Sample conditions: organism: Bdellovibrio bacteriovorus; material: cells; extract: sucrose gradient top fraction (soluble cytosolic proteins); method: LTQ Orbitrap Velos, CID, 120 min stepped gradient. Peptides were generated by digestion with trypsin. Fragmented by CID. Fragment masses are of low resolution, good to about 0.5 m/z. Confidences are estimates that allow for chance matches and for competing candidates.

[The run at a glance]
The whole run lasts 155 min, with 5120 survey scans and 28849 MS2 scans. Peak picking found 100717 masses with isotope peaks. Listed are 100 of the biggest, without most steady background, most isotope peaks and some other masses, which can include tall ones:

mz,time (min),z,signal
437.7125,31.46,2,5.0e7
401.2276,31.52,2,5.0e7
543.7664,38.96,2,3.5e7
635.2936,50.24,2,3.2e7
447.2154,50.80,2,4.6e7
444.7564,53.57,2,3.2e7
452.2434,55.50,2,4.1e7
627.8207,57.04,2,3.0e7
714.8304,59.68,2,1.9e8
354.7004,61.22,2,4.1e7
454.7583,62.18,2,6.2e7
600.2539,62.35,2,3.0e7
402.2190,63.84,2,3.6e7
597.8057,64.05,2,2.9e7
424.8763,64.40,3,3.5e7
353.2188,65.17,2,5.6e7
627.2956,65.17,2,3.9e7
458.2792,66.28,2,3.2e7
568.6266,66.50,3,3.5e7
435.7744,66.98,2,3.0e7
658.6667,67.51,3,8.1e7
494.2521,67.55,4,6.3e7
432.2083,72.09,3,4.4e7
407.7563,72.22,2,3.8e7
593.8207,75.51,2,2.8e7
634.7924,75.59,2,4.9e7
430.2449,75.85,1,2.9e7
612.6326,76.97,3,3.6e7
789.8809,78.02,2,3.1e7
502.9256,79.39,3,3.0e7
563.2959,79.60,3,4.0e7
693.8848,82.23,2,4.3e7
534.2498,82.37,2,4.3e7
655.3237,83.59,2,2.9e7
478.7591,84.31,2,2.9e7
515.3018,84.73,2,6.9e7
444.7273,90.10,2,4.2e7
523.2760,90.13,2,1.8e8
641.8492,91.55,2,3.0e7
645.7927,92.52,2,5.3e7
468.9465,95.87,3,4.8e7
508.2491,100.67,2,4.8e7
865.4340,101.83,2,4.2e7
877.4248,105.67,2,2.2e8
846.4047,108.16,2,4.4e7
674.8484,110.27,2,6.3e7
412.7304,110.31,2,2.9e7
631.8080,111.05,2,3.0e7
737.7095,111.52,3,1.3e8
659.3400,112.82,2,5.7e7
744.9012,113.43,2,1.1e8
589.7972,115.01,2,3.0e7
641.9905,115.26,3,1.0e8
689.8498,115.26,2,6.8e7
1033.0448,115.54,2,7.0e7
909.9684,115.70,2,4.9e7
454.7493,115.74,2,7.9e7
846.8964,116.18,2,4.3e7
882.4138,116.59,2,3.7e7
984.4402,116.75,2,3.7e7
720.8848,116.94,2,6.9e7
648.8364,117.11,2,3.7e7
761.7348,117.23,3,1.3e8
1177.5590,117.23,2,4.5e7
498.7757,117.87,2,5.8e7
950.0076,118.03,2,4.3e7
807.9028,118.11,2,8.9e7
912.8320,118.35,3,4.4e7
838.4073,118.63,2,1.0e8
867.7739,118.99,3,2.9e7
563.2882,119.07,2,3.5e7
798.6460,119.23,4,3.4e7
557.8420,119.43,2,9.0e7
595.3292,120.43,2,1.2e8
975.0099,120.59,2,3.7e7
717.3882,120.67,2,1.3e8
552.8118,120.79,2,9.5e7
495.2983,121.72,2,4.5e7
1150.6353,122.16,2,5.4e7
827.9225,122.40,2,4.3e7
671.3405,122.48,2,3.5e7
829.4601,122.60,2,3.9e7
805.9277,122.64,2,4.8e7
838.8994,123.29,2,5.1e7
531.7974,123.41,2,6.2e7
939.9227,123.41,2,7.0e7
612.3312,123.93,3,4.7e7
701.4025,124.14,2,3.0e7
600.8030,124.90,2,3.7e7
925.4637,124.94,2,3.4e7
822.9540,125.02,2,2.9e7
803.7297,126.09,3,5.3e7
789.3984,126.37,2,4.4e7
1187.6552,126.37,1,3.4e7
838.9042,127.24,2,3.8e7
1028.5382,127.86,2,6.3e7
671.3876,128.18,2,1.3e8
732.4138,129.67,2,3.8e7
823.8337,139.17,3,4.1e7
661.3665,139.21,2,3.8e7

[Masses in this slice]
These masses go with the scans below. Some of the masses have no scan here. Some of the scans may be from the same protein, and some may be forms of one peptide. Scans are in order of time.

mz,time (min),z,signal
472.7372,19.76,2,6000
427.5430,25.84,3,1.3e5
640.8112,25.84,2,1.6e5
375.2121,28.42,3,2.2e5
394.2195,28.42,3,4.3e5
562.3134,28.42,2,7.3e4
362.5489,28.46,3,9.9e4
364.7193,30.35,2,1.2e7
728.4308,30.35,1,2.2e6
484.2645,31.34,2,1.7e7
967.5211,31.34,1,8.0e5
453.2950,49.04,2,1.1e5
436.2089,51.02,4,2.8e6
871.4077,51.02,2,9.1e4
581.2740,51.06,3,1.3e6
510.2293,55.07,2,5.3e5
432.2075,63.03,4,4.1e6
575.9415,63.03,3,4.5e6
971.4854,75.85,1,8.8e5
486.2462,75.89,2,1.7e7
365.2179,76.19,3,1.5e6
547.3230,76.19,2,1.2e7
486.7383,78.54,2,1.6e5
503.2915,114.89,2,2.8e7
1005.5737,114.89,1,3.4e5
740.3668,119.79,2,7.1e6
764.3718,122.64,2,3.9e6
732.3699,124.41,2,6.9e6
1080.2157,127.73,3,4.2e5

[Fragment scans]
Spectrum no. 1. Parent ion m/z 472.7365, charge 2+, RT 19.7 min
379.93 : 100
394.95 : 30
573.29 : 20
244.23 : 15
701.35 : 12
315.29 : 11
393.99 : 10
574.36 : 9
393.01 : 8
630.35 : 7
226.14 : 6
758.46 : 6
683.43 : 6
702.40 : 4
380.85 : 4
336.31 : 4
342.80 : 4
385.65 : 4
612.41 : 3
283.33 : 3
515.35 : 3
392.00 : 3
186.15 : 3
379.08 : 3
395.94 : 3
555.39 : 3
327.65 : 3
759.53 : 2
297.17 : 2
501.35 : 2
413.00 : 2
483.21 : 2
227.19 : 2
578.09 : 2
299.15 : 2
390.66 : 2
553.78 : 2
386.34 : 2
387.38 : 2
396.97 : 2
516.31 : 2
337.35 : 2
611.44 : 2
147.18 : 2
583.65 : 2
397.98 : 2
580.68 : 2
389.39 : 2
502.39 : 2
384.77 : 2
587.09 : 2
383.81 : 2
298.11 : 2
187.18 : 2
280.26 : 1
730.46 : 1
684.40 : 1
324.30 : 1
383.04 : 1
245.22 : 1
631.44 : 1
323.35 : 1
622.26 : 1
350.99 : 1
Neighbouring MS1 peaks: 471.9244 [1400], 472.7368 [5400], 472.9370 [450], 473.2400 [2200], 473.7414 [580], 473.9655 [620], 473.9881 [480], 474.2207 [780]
Putative IDs: {"ADGKEEAPK": 0.99}
From: Small ribosomal subunit protein uS2 (rpsB, Q6MGY6)
Interpreted peaks: b3-H2O at 226.14; y2 or b3 at 244.23; y3-H2O at 297.17; y3 at 315.29; y7^2 at 379.93; b5-H2O at 483.21; b5 at 501.35; y5-H2O at 555.39; y5 at 573.29; y5 isotope at 574.36; b6-H2O at 612.41; b6 at 630.35; b6 isotope at 631.44; b7 or y6 at 701.35; y7 at 758.46; y7 isotope at 759.53

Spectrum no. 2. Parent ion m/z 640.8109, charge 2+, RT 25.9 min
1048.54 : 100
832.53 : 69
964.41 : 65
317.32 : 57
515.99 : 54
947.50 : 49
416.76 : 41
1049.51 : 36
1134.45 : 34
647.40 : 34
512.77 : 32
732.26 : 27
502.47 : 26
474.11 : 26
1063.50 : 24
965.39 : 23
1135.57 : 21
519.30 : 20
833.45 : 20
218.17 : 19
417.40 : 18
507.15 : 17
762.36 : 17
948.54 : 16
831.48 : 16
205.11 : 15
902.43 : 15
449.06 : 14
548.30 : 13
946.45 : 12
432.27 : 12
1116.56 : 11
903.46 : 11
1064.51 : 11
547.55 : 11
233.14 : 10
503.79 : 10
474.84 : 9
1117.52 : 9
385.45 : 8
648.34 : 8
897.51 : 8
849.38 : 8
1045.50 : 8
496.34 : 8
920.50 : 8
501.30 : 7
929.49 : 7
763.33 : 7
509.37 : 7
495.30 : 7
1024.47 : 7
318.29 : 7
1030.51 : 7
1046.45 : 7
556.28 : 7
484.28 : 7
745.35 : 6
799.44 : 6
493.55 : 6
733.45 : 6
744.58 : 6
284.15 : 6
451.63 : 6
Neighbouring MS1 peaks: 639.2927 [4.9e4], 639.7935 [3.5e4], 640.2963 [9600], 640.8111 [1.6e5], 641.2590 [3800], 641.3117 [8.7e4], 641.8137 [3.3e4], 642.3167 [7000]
Putative IDs: {"TMTDK(+57.02)QSDVAK": 0.90}
From: Small ribosomal subunit protein uS2 (rpsB, Q6MGY6)
Interpreted peaks: a2 at 205.11; y2 at 218.17; b2 at 233.14; y3 at 317.32; y7^2 at 416.76; y4 at 432.27; b4 at 449.06; y5-H2O at 501.30; y5 at 519.30; y6 at 647.40; y6 isotope at 648.34; b6-NH3 at 745.35; b6 at 762.36; b6 isotope at 763.33; b7-H2O at 831.48; y7 at 832.53; y7 isotope at 833.45; b7 at 849.38; y8-H2O at 929.49; b8-H2O at 946.45; y8 at 947.50; y8 isotope at 948.54; b8 at 964.41; b8 isotope at 965.39; y9-H2O at 1030.51; b9-H2O at 1045.50; y9 at 1048.54; y9 isotope at 1049.51; b9 at 1063.50; b9 isotope at 1064.51; b10-H2O at 1116.56; b10 at 1134.45; b10 isotope at 1135.57

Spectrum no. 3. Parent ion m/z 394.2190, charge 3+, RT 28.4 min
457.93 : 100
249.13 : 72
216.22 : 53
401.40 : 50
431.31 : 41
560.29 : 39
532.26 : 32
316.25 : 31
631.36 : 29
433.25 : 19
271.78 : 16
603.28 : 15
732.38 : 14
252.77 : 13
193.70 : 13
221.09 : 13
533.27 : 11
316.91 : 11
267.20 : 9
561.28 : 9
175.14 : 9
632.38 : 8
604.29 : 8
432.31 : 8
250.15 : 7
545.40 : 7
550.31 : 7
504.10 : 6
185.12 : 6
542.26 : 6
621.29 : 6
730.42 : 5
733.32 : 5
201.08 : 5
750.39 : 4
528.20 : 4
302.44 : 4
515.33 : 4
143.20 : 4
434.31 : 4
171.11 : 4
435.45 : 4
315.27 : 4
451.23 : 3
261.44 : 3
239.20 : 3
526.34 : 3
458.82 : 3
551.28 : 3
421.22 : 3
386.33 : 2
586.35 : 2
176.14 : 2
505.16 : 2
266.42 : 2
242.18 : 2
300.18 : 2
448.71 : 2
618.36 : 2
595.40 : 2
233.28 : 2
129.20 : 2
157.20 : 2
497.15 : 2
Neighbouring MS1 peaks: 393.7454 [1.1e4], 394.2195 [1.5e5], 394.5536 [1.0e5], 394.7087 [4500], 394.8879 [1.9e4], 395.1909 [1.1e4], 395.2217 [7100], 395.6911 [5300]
Putative IDs: {"EHIAVAEAK(+57.02)R": 0.70}
From: Small ribosomal subunit protein uS2 (rpsB, Q6MGY6), if the peptide is right
Interpreted peaks: y1 at 175.14; y3^2 at 216.22; a2 at 239.20; b2-H2O at 249.13; b2 at 267.20; y5^2 at 316.25; y7^2 at 401.40; y3 at 431.31; y3 isotope at 432.31; b4-H2O at 433.25; b4-H2O isotope at 434.31; b4 at 451.23; y8^2 at 457.93; y9^2 at 526.34; b5-H2O at 532.26; b5-H2O isotope at 533.27; b5 at 550.31; b5 isotope at 551.28; y4 at 560.29; y4 isotope at 561.28; b6-H2O at 603.28; b6 at 621.29; y5 at 631.36; y5 isotope at 632.38; y6 at 730.42; b7-H2O at 732.38; b7-H2O isotope at 733.32; b7 at 750.39

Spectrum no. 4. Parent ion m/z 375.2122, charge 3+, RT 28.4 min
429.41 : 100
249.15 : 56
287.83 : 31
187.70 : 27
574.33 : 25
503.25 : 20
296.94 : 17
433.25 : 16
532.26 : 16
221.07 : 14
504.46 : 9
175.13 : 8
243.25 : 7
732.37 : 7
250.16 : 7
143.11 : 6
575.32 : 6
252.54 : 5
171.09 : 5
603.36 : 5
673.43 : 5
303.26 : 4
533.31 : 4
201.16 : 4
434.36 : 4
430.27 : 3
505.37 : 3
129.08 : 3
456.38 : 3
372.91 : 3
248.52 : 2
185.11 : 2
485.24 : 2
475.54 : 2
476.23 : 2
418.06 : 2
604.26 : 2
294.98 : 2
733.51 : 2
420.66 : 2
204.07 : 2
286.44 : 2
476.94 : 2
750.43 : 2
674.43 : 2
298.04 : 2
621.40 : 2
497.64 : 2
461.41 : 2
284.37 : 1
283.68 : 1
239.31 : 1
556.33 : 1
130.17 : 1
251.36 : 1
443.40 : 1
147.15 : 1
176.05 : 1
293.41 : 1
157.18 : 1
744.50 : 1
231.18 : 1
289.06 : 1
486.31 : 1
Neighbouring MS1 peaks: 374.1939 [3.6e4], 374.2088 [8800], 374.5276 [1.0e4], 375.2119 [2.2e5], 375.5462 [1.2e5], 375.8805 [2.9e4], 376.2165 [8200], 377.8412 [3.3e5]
Putative IDs: {"EHIAVAEAKR": 0.99}
From: Small ribosomal subunit protein uS2 (rpsB, Q6MGY6)
Interpreted peaks: y1 at 175.13; y3^2 at 187.70; b2-H2O or y7^3 at 249.15; y5^2 at 287.83; y2 at 303.26; y7^2 at 372.91; y8^2 at 429.41; b4-H2O at 433.25; b4-H2O isotope at 434.36; y4-H2O at 485.24; y4 at 503.25; b5-H2O at 532.26; b5-H2O isotope at 533.31; y5 at 574.33; y5 isotope at 575.32; b6-H2O at 603.36; b6-H2O isotope at 604.26; y6 at 673.43; y6 isotope at 674.43; b7-H2O at 732.37; b7-H2O isotope at 733.51

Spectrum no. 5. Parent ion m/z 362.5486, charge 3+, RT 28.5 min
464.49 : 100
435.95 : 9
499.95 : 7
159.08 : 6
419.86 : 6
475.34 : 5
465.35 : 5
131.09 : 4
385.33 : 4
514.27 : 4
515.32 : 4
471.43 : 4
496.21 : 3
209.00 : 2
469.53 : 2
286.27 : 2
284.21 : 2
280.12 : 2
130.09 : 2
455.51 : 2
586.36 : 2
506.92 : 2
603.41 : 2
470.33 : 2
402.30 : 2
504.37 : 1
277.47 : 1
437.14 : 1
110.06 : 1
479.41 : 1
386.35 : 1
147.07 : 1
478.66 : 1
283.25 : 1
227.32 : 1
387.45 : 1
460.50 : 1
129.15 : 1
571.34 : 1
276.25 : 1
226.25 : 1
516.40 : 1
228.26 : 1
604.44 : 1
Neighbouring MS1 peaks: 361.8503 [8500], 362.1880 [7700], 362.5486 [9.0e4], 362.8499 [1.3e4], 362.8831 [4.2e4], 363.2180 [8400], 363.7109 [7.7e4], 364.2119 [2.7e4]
Putative IDs: {"SAGPAVVK(+57.02)ATK": 0.70}
From: Small ribosomal subunit protein uS2 (rpsB, Q6MGY6), if the peptide is right
Interpreted peaks: a2 at 131.09; b2 at 159.08; b9^2 at 419.86; y8^2 at 435.95; y9^2 at 464.49; y10^2 at 499.95

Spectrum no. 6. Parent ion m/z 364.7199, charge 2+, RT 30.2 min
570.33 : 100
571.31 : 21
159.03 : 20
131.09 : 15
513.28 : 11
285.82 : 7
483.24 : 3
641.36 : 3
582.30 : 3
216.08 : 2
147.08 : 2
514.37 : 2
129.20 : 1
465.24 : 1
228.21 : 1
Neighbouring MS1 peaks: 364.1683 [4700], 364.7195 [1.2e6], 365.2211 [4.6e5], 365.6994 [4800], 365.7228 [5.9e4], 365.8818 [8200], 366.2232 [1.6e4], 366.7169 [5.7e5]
Putative IDs: {"SAGPAVVK": 0.99}
From: Small ribosomal subunit protein uS2 (rpsB, Q6MGY6)
Interpreted peaks: a2 at 131.09; y1 at 147.08; b2 at 159.03; b3 at 216.08; y2-H2O at 228.21; y6^2 at 285.82; b6-H2O at 465.24; b6 at 483.24; y5 at 513.28; y5 isotope at 514.37; y6 at 570.33; y6 isotope at 571.31; b7 at 582.30; y7 at 641.36

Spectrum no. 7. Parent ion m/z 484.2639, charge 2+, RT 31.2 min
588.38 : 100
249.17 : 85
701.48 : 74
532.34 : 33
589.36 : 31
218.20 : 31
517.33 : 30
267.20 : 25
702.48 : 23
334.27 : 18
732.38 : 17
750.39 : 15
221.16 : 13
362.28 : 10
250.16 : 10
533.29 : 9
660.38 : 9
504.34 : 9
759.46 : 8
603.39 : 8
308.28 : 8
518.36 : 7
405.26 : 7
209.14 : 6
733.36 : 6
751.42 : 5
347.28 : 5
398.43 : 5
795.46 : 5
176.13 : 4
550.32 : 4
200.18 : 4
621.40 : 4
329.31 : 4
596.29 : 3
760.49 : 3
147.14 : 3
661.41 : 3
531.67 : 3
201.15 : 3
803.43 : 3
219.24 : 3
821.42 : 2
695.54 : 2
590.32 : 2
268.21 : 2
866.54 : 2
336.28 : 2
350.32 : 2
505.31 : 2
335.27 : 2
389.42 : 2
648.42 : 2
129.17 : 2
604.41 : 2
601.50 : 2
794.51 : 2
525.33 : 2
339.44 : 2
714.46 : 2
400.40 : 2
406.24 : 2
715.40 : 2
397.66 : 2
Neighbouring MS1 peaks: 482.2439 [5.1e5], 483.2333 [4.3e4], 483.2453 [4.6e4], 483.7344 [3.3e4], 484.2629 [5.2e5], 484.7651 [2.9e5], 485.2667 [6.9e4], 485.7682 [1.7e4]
Compared with scan 4, the neutral mass is about 156.10 Da lighter. Moved by the same mass: scan 4's y2 to 147.14 (y1 here), y4 to 347.28 (y3 here), y6 to 517.33 (y5 here).
Putative IDs: {"EHIAVAEAK": 0.99}
From: Small ribosomal subunit protein uS2 (rpsB, Q6MGY6)
Interpreted peaks: y1-H2O at 129.17; y1 at 147.14; y2-H2O at 200.18; y2 at 218.20; b2-H2O at 249.17; b2 at 267.20; y3-H2O at 329.31; y3 at 347.28; b3-H2O at 362.28; y5 at 517.33; y5 isotope at 518.36; b5-H2O at 532.34; b5-H2O isotope at 533.29; b5 at 550.32; y6 at 588.38; y6 isotope at 589.36; b6-H2O at 603.39; b6-H2O isotope at 604.41; b6 at 621.40; y7 at 701.48; y7 isotope at 702.48; b7-H2O at 732.38; b7-H2O isotope at 733.36; b7 at 750.39; b7 isotope at 751.42; b8-H2O at 803.43; b8 at 821.42

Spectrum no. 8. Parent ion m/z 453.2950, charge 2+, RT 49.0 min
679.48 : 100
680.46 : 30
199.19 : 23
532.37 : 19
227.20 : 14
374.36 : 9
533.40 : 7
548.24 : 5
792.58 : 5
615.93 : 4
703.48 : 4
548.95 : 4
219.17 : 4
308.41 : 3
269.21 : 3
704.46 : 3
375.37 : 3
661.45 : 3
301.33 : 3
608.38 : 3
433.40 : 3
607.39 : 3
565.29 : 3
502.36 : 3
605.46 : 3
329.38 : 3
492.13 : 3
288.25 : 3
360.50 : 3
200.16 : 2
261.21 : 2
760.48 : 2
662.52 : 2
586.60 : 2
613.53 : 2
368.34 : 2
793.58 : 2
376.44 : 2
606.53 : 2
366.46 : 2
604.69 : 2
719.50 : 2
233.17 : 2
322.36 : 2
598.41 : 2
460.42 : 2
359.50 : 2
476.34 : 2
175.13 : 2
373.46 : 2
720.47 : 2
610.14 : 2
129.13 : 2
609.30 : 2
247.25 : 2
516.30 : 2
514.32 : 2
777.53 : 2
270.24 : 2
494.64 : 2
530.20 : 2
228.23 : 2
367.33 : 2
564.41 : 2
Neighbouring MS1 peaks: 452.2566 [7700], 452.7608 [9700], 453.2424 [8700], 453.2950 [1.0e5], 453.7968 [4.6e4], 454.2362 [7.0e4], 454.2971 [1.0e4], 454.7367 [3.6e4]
Putative IDs: {"LIFVGTKK": 0.99}
From: Small ribosomal subunit protein uS2 (rpsB, Q6MGY6)
Interpreted peaks: a2 at 199.19; b2 at 227.20; b3 at 374.36; y4 at 433.40; a5 at 502.36; y5 at 532.37; y5 isotope at 533.40; b6-H2O at 613.53; y6-H2O at 661.45; y6 at 679.48; y6 isotope at 680.46; y7 at 792.58; y7 isotope at 793.58

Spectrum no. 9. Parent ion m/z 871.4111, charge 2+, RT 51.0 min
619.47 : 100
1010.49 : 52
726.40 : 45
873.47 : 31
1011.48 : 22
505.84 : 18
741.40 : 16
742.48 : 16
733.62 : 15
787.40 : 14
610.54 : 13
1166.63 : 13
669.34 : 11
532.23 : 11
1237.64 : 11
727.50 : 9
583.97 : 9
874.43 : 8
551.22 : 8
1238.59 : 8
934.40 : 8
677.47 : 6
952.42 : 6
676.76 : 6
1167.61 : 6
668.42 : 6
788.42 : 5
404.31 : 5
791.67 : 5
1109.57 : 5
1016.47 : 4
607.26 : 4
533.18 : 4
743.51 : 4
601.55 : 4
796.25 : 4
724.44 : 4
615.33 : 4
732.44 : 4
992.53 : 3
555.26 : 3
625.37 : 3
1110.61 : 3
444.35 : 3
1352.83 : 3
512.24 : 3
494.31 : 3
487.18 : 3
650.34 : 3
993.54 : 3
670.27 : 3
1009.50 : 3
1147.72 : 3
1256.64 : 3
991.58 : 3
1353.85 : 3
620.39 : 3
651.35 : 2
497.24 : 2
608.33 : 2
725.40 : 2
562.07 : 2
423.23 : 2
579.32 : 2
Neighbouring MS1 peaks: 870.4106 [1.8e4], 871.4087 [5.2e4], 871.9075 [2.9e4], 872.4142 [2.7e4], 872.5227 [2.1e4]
Putative IDs: {"EM(+15.99)LDAGVHFGHQTQR": 0.99}
From: Small ribosomal subunit protein uS2 (rpsB, Q6MGY6)
Interpreted peaks: y3 at 404.31; b4-H2O at 487.18; y8^2 at 505.84; y4 at 532.23; y4 isotope at 533.18; y9^2 at 555.26; y10^2 at 583.97; y11-H2O^2 at 610.54; b6-H2O at 615.33; y11^2 at 619.47; y5 at 669.34; y5 isotope at 670.27; y6 at 726.40; y6 isotope at 727.50; b7 at 732.44; y13^2 at 733.62; y7 at 873.47; y7 isotope at 874.43; y8-H2O at 992.53; y8 at 1010.49; y8 isotope at 1011.48; b9 at 1016.47; y9 at 1109.57; y9 isotope at 1110.61; y10 at 1166.63; y10 isotope at 1167.61; y11 at 1237.64; y11 isotope at 1238.59

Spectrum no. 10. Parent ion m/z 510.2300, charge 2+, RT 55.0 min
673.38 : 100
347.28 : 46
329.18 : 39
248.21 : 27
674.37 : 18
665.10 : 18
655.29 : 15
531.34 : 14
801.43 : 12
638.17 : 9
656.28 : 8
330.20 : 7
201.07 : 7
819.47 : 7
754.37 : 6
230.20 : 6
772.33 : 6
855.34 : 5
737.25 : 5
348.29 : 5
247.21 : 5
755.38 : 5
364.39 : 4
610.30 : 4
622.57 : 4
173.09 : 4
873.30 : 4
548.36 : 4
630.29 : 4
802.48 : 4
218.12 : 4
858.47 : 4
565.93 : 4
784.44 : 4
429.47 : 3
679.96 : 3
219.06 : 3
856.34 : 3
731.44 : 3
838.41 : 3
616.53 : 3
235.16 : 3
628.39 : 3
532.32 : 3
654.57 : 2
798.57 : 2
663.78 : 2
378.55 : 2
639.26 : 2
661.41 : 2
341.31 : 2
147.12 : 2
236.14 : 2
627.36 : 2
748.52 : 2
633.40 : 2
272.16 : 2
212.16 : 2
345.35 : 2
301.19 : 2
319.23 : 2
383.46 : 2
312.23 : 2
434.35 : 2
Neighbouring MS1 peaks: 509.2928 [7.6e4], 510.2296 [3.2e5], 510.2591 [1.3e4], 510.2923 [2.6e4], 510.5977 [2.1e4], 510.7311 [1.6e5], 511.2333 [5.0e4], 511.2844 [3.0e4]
Putative IDs: {"C(+57.02)GQ(+0.98)YYVTK": 0.75}
From: Small ribosomal subunit protein uS2 (rpsB, Q6MGY6), if the peptide is right
Interpreted peaks: y1 at 147.12; b2 at 218.12; y2-H2O at 230.20; y2 at 248.21; b3-H2O at 329.18; y3 at 347.28; b5-H2O at 655.29; y5 at 673.38; y5 isotope at 674.37; b6-H2O at 754.37; b6 at 772.33; y6-H2O at 784.44; b7-H2O at 855.34; b7 at 873.30

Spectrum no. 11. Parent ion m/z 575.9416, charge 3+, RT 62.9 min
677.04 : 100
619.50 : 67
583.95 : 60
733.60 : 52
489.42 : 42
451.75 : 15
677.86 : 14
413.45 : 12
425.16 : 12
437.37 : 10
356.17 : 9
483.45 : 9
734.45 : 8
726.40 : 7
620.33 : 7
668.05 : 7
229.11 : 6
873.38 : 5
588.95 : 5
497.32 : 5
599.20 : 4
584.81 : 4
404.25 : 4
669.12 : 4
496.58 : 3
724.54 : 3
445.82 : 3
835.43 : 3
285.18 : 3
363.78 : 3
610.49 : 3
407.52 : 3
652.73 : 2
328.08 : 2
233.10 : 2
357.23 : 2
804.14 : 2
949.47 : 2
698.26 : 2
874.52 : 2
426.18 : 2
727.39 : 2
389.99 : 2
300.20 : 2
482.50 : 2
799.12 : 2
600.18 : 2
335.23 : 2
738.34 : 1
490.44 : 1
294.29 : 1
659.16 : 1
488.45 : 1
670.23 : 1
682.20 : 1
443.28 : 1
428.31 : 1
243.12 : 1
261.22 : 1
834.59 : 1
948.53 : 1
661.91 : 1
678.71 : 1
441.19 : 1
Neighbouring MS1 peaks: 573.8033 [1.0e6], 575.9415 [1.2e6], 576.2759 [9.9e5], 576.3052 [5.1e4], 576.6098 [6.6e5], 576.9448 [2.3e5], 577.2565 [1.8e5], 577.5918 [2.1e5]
Compared with scan 9, this peptide measures about 16.00 Da lighter. Shared peaks include scan 9's y3, y6, y7, y10^2, y11^2 and y13^2.
Putative IDs: {"EMLDAGVHFGHQTQR": 0.99}
From: Small ribosomal subunit protein uS2 (rpsB, Q6MGY6)
Interpreted peaks: a2 at 233.10; y2-H2O at 285.18; b3-H2O at 356.17; b3-H2O isotope at 357.23; y6^2 at 363.78; y3 at 404.25; y11^3 at 413.45; y7^2 at 437.37; y12^3 at 451.75; y13-H2O^3 at 483.45; y13^3 or b4 at 489.42; y10^2 at 583.95; b11-H2O^2 at 588.95; b6-H2O at 599.20; b6-H2O isotope at 600.18; y11-H2O^2 at 610.49; y11^2 at 619.50; y12^2 at 677.04; y13-H2O^2 at 724.54; y6 at 726.40; y6 isotope at 727.39; y13^2 at 733.60; b8-H2O at 835.43; y7 at 873.38; y7 isotope at 874.52

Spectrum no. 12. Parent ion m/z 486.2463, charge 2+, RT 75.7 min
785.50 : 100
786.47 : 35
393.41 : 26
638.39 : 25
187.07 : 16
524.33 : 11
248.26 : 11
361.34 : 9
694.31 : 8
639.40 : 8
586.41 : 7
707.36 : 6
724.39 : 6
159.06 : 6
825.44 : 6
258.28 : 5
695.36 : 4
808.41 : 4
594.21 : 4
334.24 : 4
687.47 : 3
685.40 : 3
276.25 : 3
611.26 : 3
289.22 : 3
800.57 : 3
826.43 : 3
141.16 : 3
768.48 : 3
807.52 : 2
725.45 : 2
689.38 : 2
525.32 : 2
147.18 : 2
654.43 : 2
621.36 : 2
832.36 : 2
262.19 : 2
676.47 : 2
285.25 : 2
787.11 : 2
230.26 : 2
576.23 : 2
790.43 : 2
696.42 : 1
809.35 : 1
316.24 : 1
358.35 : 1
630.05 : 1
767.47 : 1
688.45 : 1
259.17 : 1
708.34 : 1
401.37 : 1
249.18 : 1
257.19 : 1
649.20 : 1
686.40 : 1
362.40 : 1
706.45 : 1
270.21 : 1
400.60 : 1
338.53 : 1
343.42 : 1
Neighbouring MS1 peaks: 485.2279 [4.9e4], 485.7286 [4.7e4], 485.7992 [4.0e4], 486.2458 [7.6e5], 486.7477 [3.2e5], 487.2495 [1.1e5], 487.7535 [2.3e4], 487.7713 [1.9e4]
Putative IDs: {"GEFNYLTK": 0.99}
From: Small ribosomal subunit protein uS2 (rpsB, Q6MGY6)
Interpreted peaks: y1 at 147.18; a2 at 159.06; b2 at 187.07; y2 at 248.26; b3 at 334.24; y3 at 361.34; y3 isotope at 362.40; y6^2 at 393.41; y4 at 524.33; y4 isotope at 525.32; b5-NH3 at 594.21; b5 at 611.26; y5-NH3 at 621.36; y5 at 638.39; y5 isotope at 639.40; b6-NH3 at 707.36; b6-NH3 isotope at 708.34; b6 at 724.39; b6 isotope at 725.45; y6-NH3 at 768.48; y6 at 785.50; y6 isotope at 786.47; b7-H2O at 807.52; b7-NH3 at 808.41; b7-NH3 isotope at 809.35; b7 at 825.44; b7 isotope at 826.43

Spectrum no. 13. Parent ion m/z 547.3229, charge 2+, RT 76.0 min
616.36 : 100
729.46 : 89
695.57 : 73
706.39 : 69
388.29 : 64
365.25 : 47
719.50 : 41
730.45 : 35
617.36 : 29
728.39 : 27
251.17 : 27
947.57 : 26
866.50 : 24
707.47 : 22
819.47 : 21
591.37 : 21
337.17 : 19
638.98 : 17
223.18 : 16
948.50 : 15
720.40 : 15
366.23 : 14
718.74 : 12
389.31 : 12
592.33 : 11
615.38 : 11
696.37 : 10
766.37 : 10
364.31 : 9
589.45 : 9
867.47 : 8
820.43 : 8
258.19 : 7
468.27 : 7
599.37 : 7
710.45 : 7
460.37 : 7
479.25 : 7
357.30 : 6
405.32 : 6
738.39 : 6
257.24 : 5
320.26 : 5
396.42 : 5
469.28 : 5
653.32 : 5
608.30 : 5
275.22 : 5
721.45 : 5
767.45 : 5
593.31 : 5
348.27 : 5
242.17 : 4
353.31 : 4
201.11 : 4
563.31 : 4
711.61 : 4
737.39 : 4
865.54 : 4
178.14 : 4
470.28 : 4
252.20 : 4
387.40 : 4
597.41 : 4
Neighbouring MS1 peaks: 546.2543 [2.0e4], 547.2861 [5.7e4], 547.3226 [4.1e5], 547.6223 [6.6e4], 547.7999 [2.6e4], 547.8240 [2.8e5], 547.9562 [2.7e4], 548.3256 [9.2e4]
Putative IDs: {"GGIHIIDLQK": 0.99}
From: Small ribosomal subunit protein uS2 (rpsB, Q6MGY6)
Interpreted peaks: y2-H2O at 257.24; y2-NH3 at 258.19; y2 at 275.22; a4 at 337.17; b4 at 365.25; b4 isotope at 366.23; y3 at 388.29; y3 isotope at 389.31; b5-H2O at 460.37; b6 at 591.37; y5-NH3 at 599.37; y5 at 616.36; y5 isotope at 617.36; b7 at 706.39; b7 isotope at 707.47; y6 at 729.46; y6 isotope at 730.45; b8 at 819.47; b8 isotope at 820.43; y7 at 866.50; y7 isotope at 867.47; b9 at 947.57; b9 isotope at 948.50

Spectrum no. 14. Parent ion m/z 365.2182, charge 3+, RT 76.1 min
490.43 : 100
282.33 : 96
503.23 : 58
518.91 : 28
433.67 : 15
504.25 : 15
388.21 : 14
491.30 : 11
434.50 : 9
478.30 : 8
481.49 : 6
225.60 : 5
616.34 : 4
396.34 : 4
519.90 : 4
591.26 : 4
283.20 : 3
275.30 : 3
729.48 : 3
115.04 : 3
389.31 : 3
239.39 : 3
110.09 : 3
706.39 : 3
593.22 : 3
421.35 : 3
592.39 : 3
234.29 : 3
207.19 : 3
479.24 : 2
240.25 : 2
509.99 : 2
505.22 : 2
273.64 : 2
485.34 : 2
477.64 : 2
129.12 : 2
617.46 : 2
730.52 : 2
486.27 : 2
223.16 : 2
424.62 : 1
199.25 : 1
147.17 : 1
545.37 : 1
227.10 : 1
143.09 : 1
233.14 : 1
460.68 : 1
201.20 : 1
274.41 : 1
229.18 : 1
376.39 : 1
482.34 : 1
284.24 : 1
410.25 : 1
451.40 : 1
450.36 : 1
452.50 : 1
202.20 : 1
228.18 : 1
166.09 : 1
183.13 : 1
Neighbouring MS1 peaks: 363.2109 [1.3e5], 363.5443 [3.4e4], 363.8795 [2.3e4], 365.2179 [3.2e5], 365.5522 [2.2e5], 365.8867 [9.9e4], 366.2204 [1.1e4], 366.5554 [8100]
Same neutral mass as scan 13, in a different charge state and at about the same time. The peaks in common include scan 13's b6, b7, y2, y3, y5 and y6.
Putative IDs: {"GGIHIIDLQK": 0.99}
From: Small ribosomal subunit protein uS2 (rpsB, Q6MGY6)
Interpreted peaks: immonium H at 110.09; b2 at 115.04; y2 at 275.30; y3 at 388.21; y3 isotope at 389.31; y7^2 at 433.67; b5 at 478.30; b5 isotope at 479.24; y8^2 at 490.43; y4 at 503.23; y4 isotope at 504.25; y9^2 at 518.91; b6 at 591.26; y5 at 616.34; y5 isotope at 617.46; b7 at 706.39; y6 at 729.48; y6 isotope at 730.52

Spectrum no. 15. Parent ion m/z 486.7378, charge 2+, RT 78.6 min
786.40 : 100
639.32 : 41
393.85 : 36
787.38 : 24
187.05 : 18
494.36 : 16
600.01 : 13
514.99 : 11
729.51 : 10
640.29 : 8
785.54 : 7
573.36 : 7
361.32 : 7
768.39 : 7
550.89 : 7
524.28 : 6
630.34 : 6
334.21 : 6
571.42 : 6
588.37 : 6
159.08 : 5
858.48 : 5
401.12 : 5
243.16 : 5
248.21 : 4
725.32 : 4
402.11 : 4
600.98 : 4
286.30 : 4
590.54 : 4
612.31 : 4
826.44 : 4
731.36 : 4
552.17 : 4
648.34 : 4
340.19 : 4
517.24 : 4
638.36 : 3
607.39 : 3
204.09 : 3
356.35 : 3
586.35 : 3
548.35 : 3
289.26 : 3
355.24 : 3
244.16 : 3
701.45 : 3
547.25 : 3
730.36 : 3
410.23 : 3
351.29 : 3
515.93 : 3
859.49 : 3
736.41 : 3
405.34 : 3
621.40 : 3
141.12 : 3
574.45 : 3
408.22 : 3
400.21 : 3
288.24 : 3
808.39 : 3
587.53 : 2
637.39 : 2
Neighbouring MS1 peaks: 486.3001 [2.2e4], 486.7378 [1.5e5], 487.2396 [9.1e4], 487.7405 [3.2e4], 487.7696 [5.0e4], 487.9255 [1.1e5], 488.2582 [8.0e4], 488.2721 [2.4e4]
Relative to scan 12, the neutral mass is about 0.98 Da heavier. Shared peaks include that scan's b2, b3, y2, y3, y4 and y6^2.
Putative IDs: {"GEFN(+0.98)YLTK": 0.99}
From: Small ribosomal subunit protein uS2 (rpsB, Q6MGY6)
Interpreted peaks: a2 at 159.08; b2 at 187.05; y2 at 248.21; b3 at 334.21; y3 at 361.32; y6^2 at 393.85; y4 at 524.28; b5 at 612.31; y5-H2O at 621.40; y5 at 639.32; y5 isotope at 640.29; b6 at 725.32; y6-H2O at 768.39; y6 at 786.40; y6 isotope at 787.38; b7-H2O at 808.39; b7 at 826.44

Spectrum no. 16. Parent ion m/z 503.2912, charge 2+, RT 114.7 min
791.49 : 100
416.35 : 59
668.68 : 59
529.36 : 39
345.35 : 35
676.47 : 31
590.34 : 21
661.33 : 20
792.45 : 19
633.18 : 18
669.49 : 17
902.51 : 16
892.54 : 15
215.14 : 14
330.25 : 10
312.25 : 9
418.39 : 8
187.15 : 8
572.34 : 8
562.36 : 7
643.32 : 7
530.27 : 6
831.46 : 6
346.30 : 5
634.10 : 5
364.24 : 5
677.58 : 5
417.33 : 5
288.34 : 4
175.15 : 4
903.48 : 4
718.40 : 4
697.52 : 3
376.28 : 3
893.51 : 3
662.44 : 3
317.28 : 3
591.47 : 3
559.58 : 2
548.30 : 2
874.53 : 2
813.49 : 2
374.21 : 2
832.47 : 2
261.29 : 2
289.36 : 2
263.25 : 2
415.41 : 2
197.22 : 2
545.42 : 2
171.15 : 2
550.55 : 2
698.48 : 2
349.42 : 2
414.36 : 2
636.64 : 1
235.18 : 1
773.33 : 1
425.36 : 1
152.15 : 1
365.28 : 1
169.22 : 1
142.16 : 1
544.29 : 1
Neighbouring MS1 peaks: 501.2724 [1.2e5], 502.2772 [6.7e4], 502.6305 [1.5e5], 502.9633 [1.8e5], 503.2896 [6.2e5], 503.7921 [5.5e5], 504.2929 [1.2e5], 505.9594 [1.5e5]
Putative IDs: {"LTDFLAGIR": 0.99}
From: Small ribosomal subunit protein uS2 (rpsB, Q6MGY6)
Interpreted peaks: y1 at 175.15; a2 at 187.15; b2 at 215.14; y2 at 288.34; b3-H2O at 312.25; b3 at 330.25; y3 at 345.35; y4 at 416.35; y4 isotope at 417.33; y5 at 529.36; y5 isotope at 530.27; a5 at 562.36; b5-H2O at 572.34; b5 at 590.34; b5 isotope at 591.47; b6-H2O at 643.32; b6 at 661.33; b6 isotope at 662.44; y6 at 676.47; y6 isotope at 677.58; b7 at 718.40; y7 at 791.49; y7 isotope at 792.45; b8 at 831.46; b8 isotope at 832.47; y8-H2O at 874.53; y8 at 892.54; y8 isotope at 893.51

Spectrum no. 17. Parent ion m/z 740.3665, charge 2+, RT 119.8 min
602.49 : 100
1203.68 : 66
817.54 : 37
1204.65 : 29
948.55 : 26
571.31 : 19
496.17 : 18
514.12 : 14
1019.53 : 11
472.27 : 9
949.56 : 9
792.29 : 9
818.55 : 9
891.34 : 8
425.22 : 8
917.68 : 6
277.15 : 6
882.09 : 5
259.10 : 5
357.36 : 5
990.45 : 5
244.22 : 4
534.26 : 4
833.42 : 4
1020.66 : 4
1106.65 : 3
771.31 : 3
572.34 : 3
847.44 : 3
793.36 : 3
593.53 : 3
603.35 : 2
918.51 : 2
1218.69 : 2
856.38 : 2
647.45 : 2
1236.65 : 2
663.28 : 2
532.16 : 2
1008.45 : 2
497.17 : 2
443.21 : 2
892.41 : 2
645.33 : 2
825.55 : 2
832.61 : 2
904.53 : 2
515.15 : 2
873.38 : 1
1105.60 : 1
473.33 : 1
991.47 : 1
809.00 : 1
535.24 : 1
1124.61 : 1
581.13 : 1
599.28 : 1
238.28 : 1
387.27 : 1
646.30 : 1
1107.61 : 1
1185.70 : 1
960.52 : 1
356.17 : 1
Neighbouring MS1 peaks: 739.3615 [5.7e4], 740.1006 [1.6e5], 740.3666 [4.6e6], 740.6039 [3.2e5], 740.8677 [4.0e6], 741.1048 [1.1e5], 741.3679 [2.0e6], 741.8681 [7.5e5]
Putative IDs: {"EM(+15.99)PSAMFVVDLPK": 0.99}
From: Small ribosomal subunit protein uS2 (rpsB, Q6MGY6)
Interpreted peaks: y2 at 244.22; b2-H2O at 259.10; b2 at 277.15; y3 at 357.36; y4 at 472.27; y4 isotope at 473.33; b5-H2O at 514.12; b5-H2O isotope at 515.15; y5 at 571.31; y5 isotope at 572.34; y11-H2O^2 at 593.53; y11^2 at 602.49; b6 at 663.28; b7-H2O at 792.29; y7 at 817.54; y7 isotope at 818.55; b8-H2O at 891.34; b8-H2O isotope at 892.41; y8 at 948.55; y8 isotope at 949.56; b9-H2O at 990.45; b9-H2O isotope at 991.47; b9 at 1008.45; y9 at 1019.53; y9 isotope at 1020.66; y10 at 1106.65; y10 isotope at 1107.61; y11 at 1203.68; y11 isotope at 1204.65; b11-H2O at 1218.69

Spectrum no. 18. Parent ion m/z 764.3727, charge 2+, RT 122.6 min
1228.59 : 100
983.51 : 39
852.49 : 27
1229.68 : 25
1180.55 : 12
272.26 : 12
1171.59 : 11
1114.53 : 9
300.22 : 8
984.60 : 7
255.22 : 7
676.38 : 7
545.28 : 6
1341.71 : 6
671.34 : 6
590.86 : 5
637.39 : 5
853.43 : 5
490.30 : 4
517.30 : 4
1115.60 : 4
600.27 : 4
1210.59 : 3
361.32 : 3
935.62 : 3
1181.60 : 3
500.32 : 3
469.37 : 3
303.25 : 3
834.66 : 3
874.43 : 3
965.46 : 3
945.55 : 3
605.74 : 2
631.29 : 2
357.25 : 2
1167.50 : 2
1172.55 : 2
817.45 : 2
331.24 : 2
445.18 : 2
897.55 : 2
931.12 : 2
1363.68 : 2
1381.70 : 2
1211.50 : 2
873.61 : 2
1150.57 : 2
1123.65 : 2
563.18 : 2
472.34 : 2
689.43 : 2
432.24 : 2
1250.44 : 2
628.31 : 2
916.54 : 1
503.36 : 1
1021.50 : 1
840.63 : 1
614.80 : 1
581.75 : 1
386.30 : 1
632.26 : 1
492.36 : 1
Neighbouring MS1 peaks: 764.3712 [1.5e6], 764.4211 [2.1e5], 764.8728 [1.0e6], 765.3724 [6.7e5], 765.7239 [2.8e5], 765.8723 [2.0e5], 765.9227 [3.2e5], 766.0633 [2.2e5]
Putative IDs: {"WLGGMMTNFETIK": 0.99}
From: Small ribosomal subunit protein uS2 (rpsB, Q6MGY6)
Interpreted peaks: a2 at 272.26; b2 at 300.22; b3 at 357.25; y3 at 361.32; y4 at 490.30; a5 at 517.30; b5 at 545.28; y5 at 637.39; y12^2 at 671.34; b6 at 676.38; y7 at 852.49; y7 isotope at 853.43; b8-NH3 at 874.43; y8-H2O at 965.46; y8 at 983.51; y8 isotope at 984.60; y9 at 1114.53; y9 isotope at 1115.60; b10 at 1167.50; y10 at 1171.59; y10 isotope at 1172.55; y11-H2O at 1210.59; y11 at 1228.59; y11 isotope at 1229.68; y12 at 1341.71; b12-H2O at 1363.68; b12 at 1381.70

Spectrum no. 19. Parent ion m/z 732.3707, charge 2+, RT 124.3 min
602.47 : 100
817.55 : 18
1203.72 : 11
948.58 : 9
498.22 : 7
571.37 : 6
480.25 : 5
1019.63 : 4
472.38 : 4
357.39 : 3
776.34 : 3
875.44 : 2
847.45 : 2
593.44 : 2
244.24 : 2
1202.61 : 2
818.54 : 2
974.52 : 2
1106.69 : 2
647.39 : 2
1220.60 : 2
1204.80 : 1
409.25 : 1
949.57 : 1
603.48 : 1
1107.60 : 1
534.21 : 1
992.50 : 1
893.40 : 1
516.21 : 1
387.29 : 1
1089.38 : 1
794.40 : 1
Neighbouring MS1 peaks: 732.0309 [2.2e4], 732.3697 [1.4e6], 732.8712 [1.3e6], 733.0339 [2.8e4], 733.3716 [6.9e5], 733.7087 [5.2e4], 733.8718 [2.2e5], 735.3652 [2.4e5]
Against scan 17, this peptide measures about 15.99 Da lighter. Recurring here: scan 17's y3, y4, y5, y7, y8, y9, y11 and y11^2. Shifted by that mass: scan 17's b9 to 992.50.
Putative IDs: {"EMPSAMFVVDLPK": 0.99}
From: Small ribosomal subunit protein uS2 (rpsB, Q6MGY6)
Interpreted peaks: y2 at 244.24; y3 at 357.39; y4 at 472.38; b5-H2O at 498.22; y5 at 571.37; y11-H2O^2 at 593.44; y11^2 at 602.47; b7-H2O at 776.34; b7 at 794.40; y7 at 817.55; y7 isotope at 818.54; b8-H2O at 875.44; y8 at 948.58; y8 isotope at 949.57; b9-H2O at 974.52; b9 at 992.50; y9 at 1019.63; b11-H2O at 1202.61; y11 at 1203.72; y11 isotope at 1204.80; b11 at 1220.60

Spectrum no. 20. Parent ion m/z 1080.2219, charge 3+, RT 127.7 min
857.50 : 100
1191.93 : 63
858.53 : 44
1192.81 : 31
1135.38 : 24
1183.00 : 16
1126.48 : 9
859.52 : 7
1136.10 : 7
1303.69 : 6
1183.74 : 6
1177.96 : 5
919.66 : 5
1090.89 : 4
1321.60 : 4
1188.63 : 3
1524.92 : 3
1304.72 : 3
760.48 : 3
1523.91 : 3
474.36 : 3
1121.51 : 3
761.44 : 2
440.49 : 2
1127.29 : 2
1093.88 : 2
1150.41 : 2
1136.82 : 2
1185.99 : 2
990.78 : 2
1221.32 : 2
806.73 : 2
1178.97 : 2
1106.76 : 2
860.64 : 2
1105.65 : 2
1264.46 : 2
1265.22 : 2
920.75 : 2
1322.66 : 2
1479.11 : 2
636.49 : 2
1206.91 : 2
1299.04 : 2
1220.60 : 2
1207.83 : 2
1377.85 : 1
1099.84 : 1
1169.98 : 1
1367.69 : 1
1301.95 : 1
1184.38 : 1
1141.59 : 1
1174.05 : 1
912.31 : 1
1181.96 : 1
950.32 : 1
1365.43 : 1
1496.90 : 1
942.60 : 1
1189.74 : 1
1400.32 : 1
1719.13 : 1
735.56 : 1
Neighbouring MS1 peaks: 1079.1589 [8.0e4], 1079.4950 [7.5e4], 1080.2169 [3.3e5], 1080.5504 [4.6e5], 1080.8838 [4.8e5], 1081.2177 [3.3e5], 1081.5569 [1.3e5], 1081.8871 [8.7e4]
Putative IDs: {"RLGIPVVAIADTN(+0.98)SDPESVDFAIPGNDDAIR": 0.90}
From: Small ribosomal subunit protein uS2 (rpsB, Q6MGY6)
Interpreted peaks: b4 at 440.49; y4 at 474.36; y7 at 760.48; y8 at 857.50; b9 at 919.66; b9 isotope at 920.75; b10 at 990.78; b22-H2O^2 or b22-NH3^2 at 1126.48; b22^2 at 1135.38; b23-H2O^2 or b23-NH3^2 at 1183.00; y11 at 1188.63; y11 isotope at 1189.74; b23^2 at 1191.93; y12 at 1303.69; b15 at 1523.91

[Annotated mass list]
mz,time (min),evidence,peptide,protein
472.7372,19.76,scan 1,ADGKEEAPK,rpsB
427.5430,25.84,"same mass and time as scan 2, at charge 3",TMTDK(+57.02)QSDVAK,rpsB
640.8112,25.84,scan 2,TMTDK(+57.02)QSDVAK,rpsB
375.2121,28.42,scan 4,EHIAVAEAKR,rpsB
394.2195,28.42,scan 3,EHIAVAEAK(+57.02)R (uncertain),"rpsB, if the peptide is right"
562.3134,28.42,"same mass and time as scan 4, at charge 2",EHIAVAEAKR,rpsB
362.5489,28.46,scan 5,SAGPAVVK(+57.02)ATK (uncertain),"rpsB, if the peptide is right"
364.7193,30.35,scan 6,SAGPAVVK,rpsB
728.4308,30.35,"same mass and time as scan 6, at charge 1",SAGPAVVK,rpsB
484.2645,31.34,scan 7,EHIAVAEAK,rpsB
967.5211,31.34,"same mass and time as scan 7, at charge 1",EHIAVAEAK,rpsB
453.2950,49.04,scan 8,LIFVGTKK,rpsB
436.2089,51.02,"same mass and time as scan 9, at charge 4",EM(+15.99)LDAGVHFGHQTQR,rpsB
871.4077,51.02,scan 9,EM(+15.99)LDAGVHFGHQTQR,rpsB
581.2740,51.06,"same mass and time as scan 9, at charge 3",EM(+15.99)LDAGVHFGHQTQR,rpsB
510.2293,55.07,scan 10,C(+57.02)GQ(+0.98)YYVTK (uncertain),"rpsB, if the peptide is right"
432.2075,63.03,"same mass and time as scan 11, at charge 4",EMLDAGVHFGHQTQR,rpsB
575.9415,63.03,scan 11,EMLDAGVHFGHQTQR,rpsB
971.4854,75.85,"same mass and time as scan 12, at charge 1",GEFNYLTK,rpsB
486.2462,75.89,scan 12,GEFNYLTK,rpsB
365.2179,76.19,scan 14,GGIHIIDLQK,rpsB
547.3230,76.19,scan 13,GGIHIIDLQK,rpsB
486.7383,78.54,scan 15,GEFN(+0.98)YLTK,rpsB
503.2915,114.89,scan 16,LTDFLAGIR,rpsB
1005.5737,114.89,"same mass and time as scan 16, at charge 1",LTDFLAGIR,rpsB
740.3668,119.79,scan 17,EM(+15.99)PSAMFVVDLPK,rpsB
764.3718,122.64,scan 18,WLGGMMTNFETIK,rpsB
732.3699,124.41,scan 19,EMPSAMFVVDLPK,rpsB
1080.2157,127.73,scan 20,RLGIPVVAIADTN(+0.98)SDPESVDFAIPGNDDAIR,rpsB

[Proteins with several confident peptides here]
- Scans 1, 2, 4, 6, 7, 8, 9, 11, 12, 13, 14, 15, 16, 17, 18, 19 and 20: 13 peptides of Small ribosomal subunit protein uS2 (rpsB, Q6MGY6). These scans cover residues 8-22, 36-45, 67-74, 96-108, 124-131, 144-152, 156-208, 234-244, 248-256 and 273-280 of its 313 residues. Scans 3, 5 and 10 may belong here too.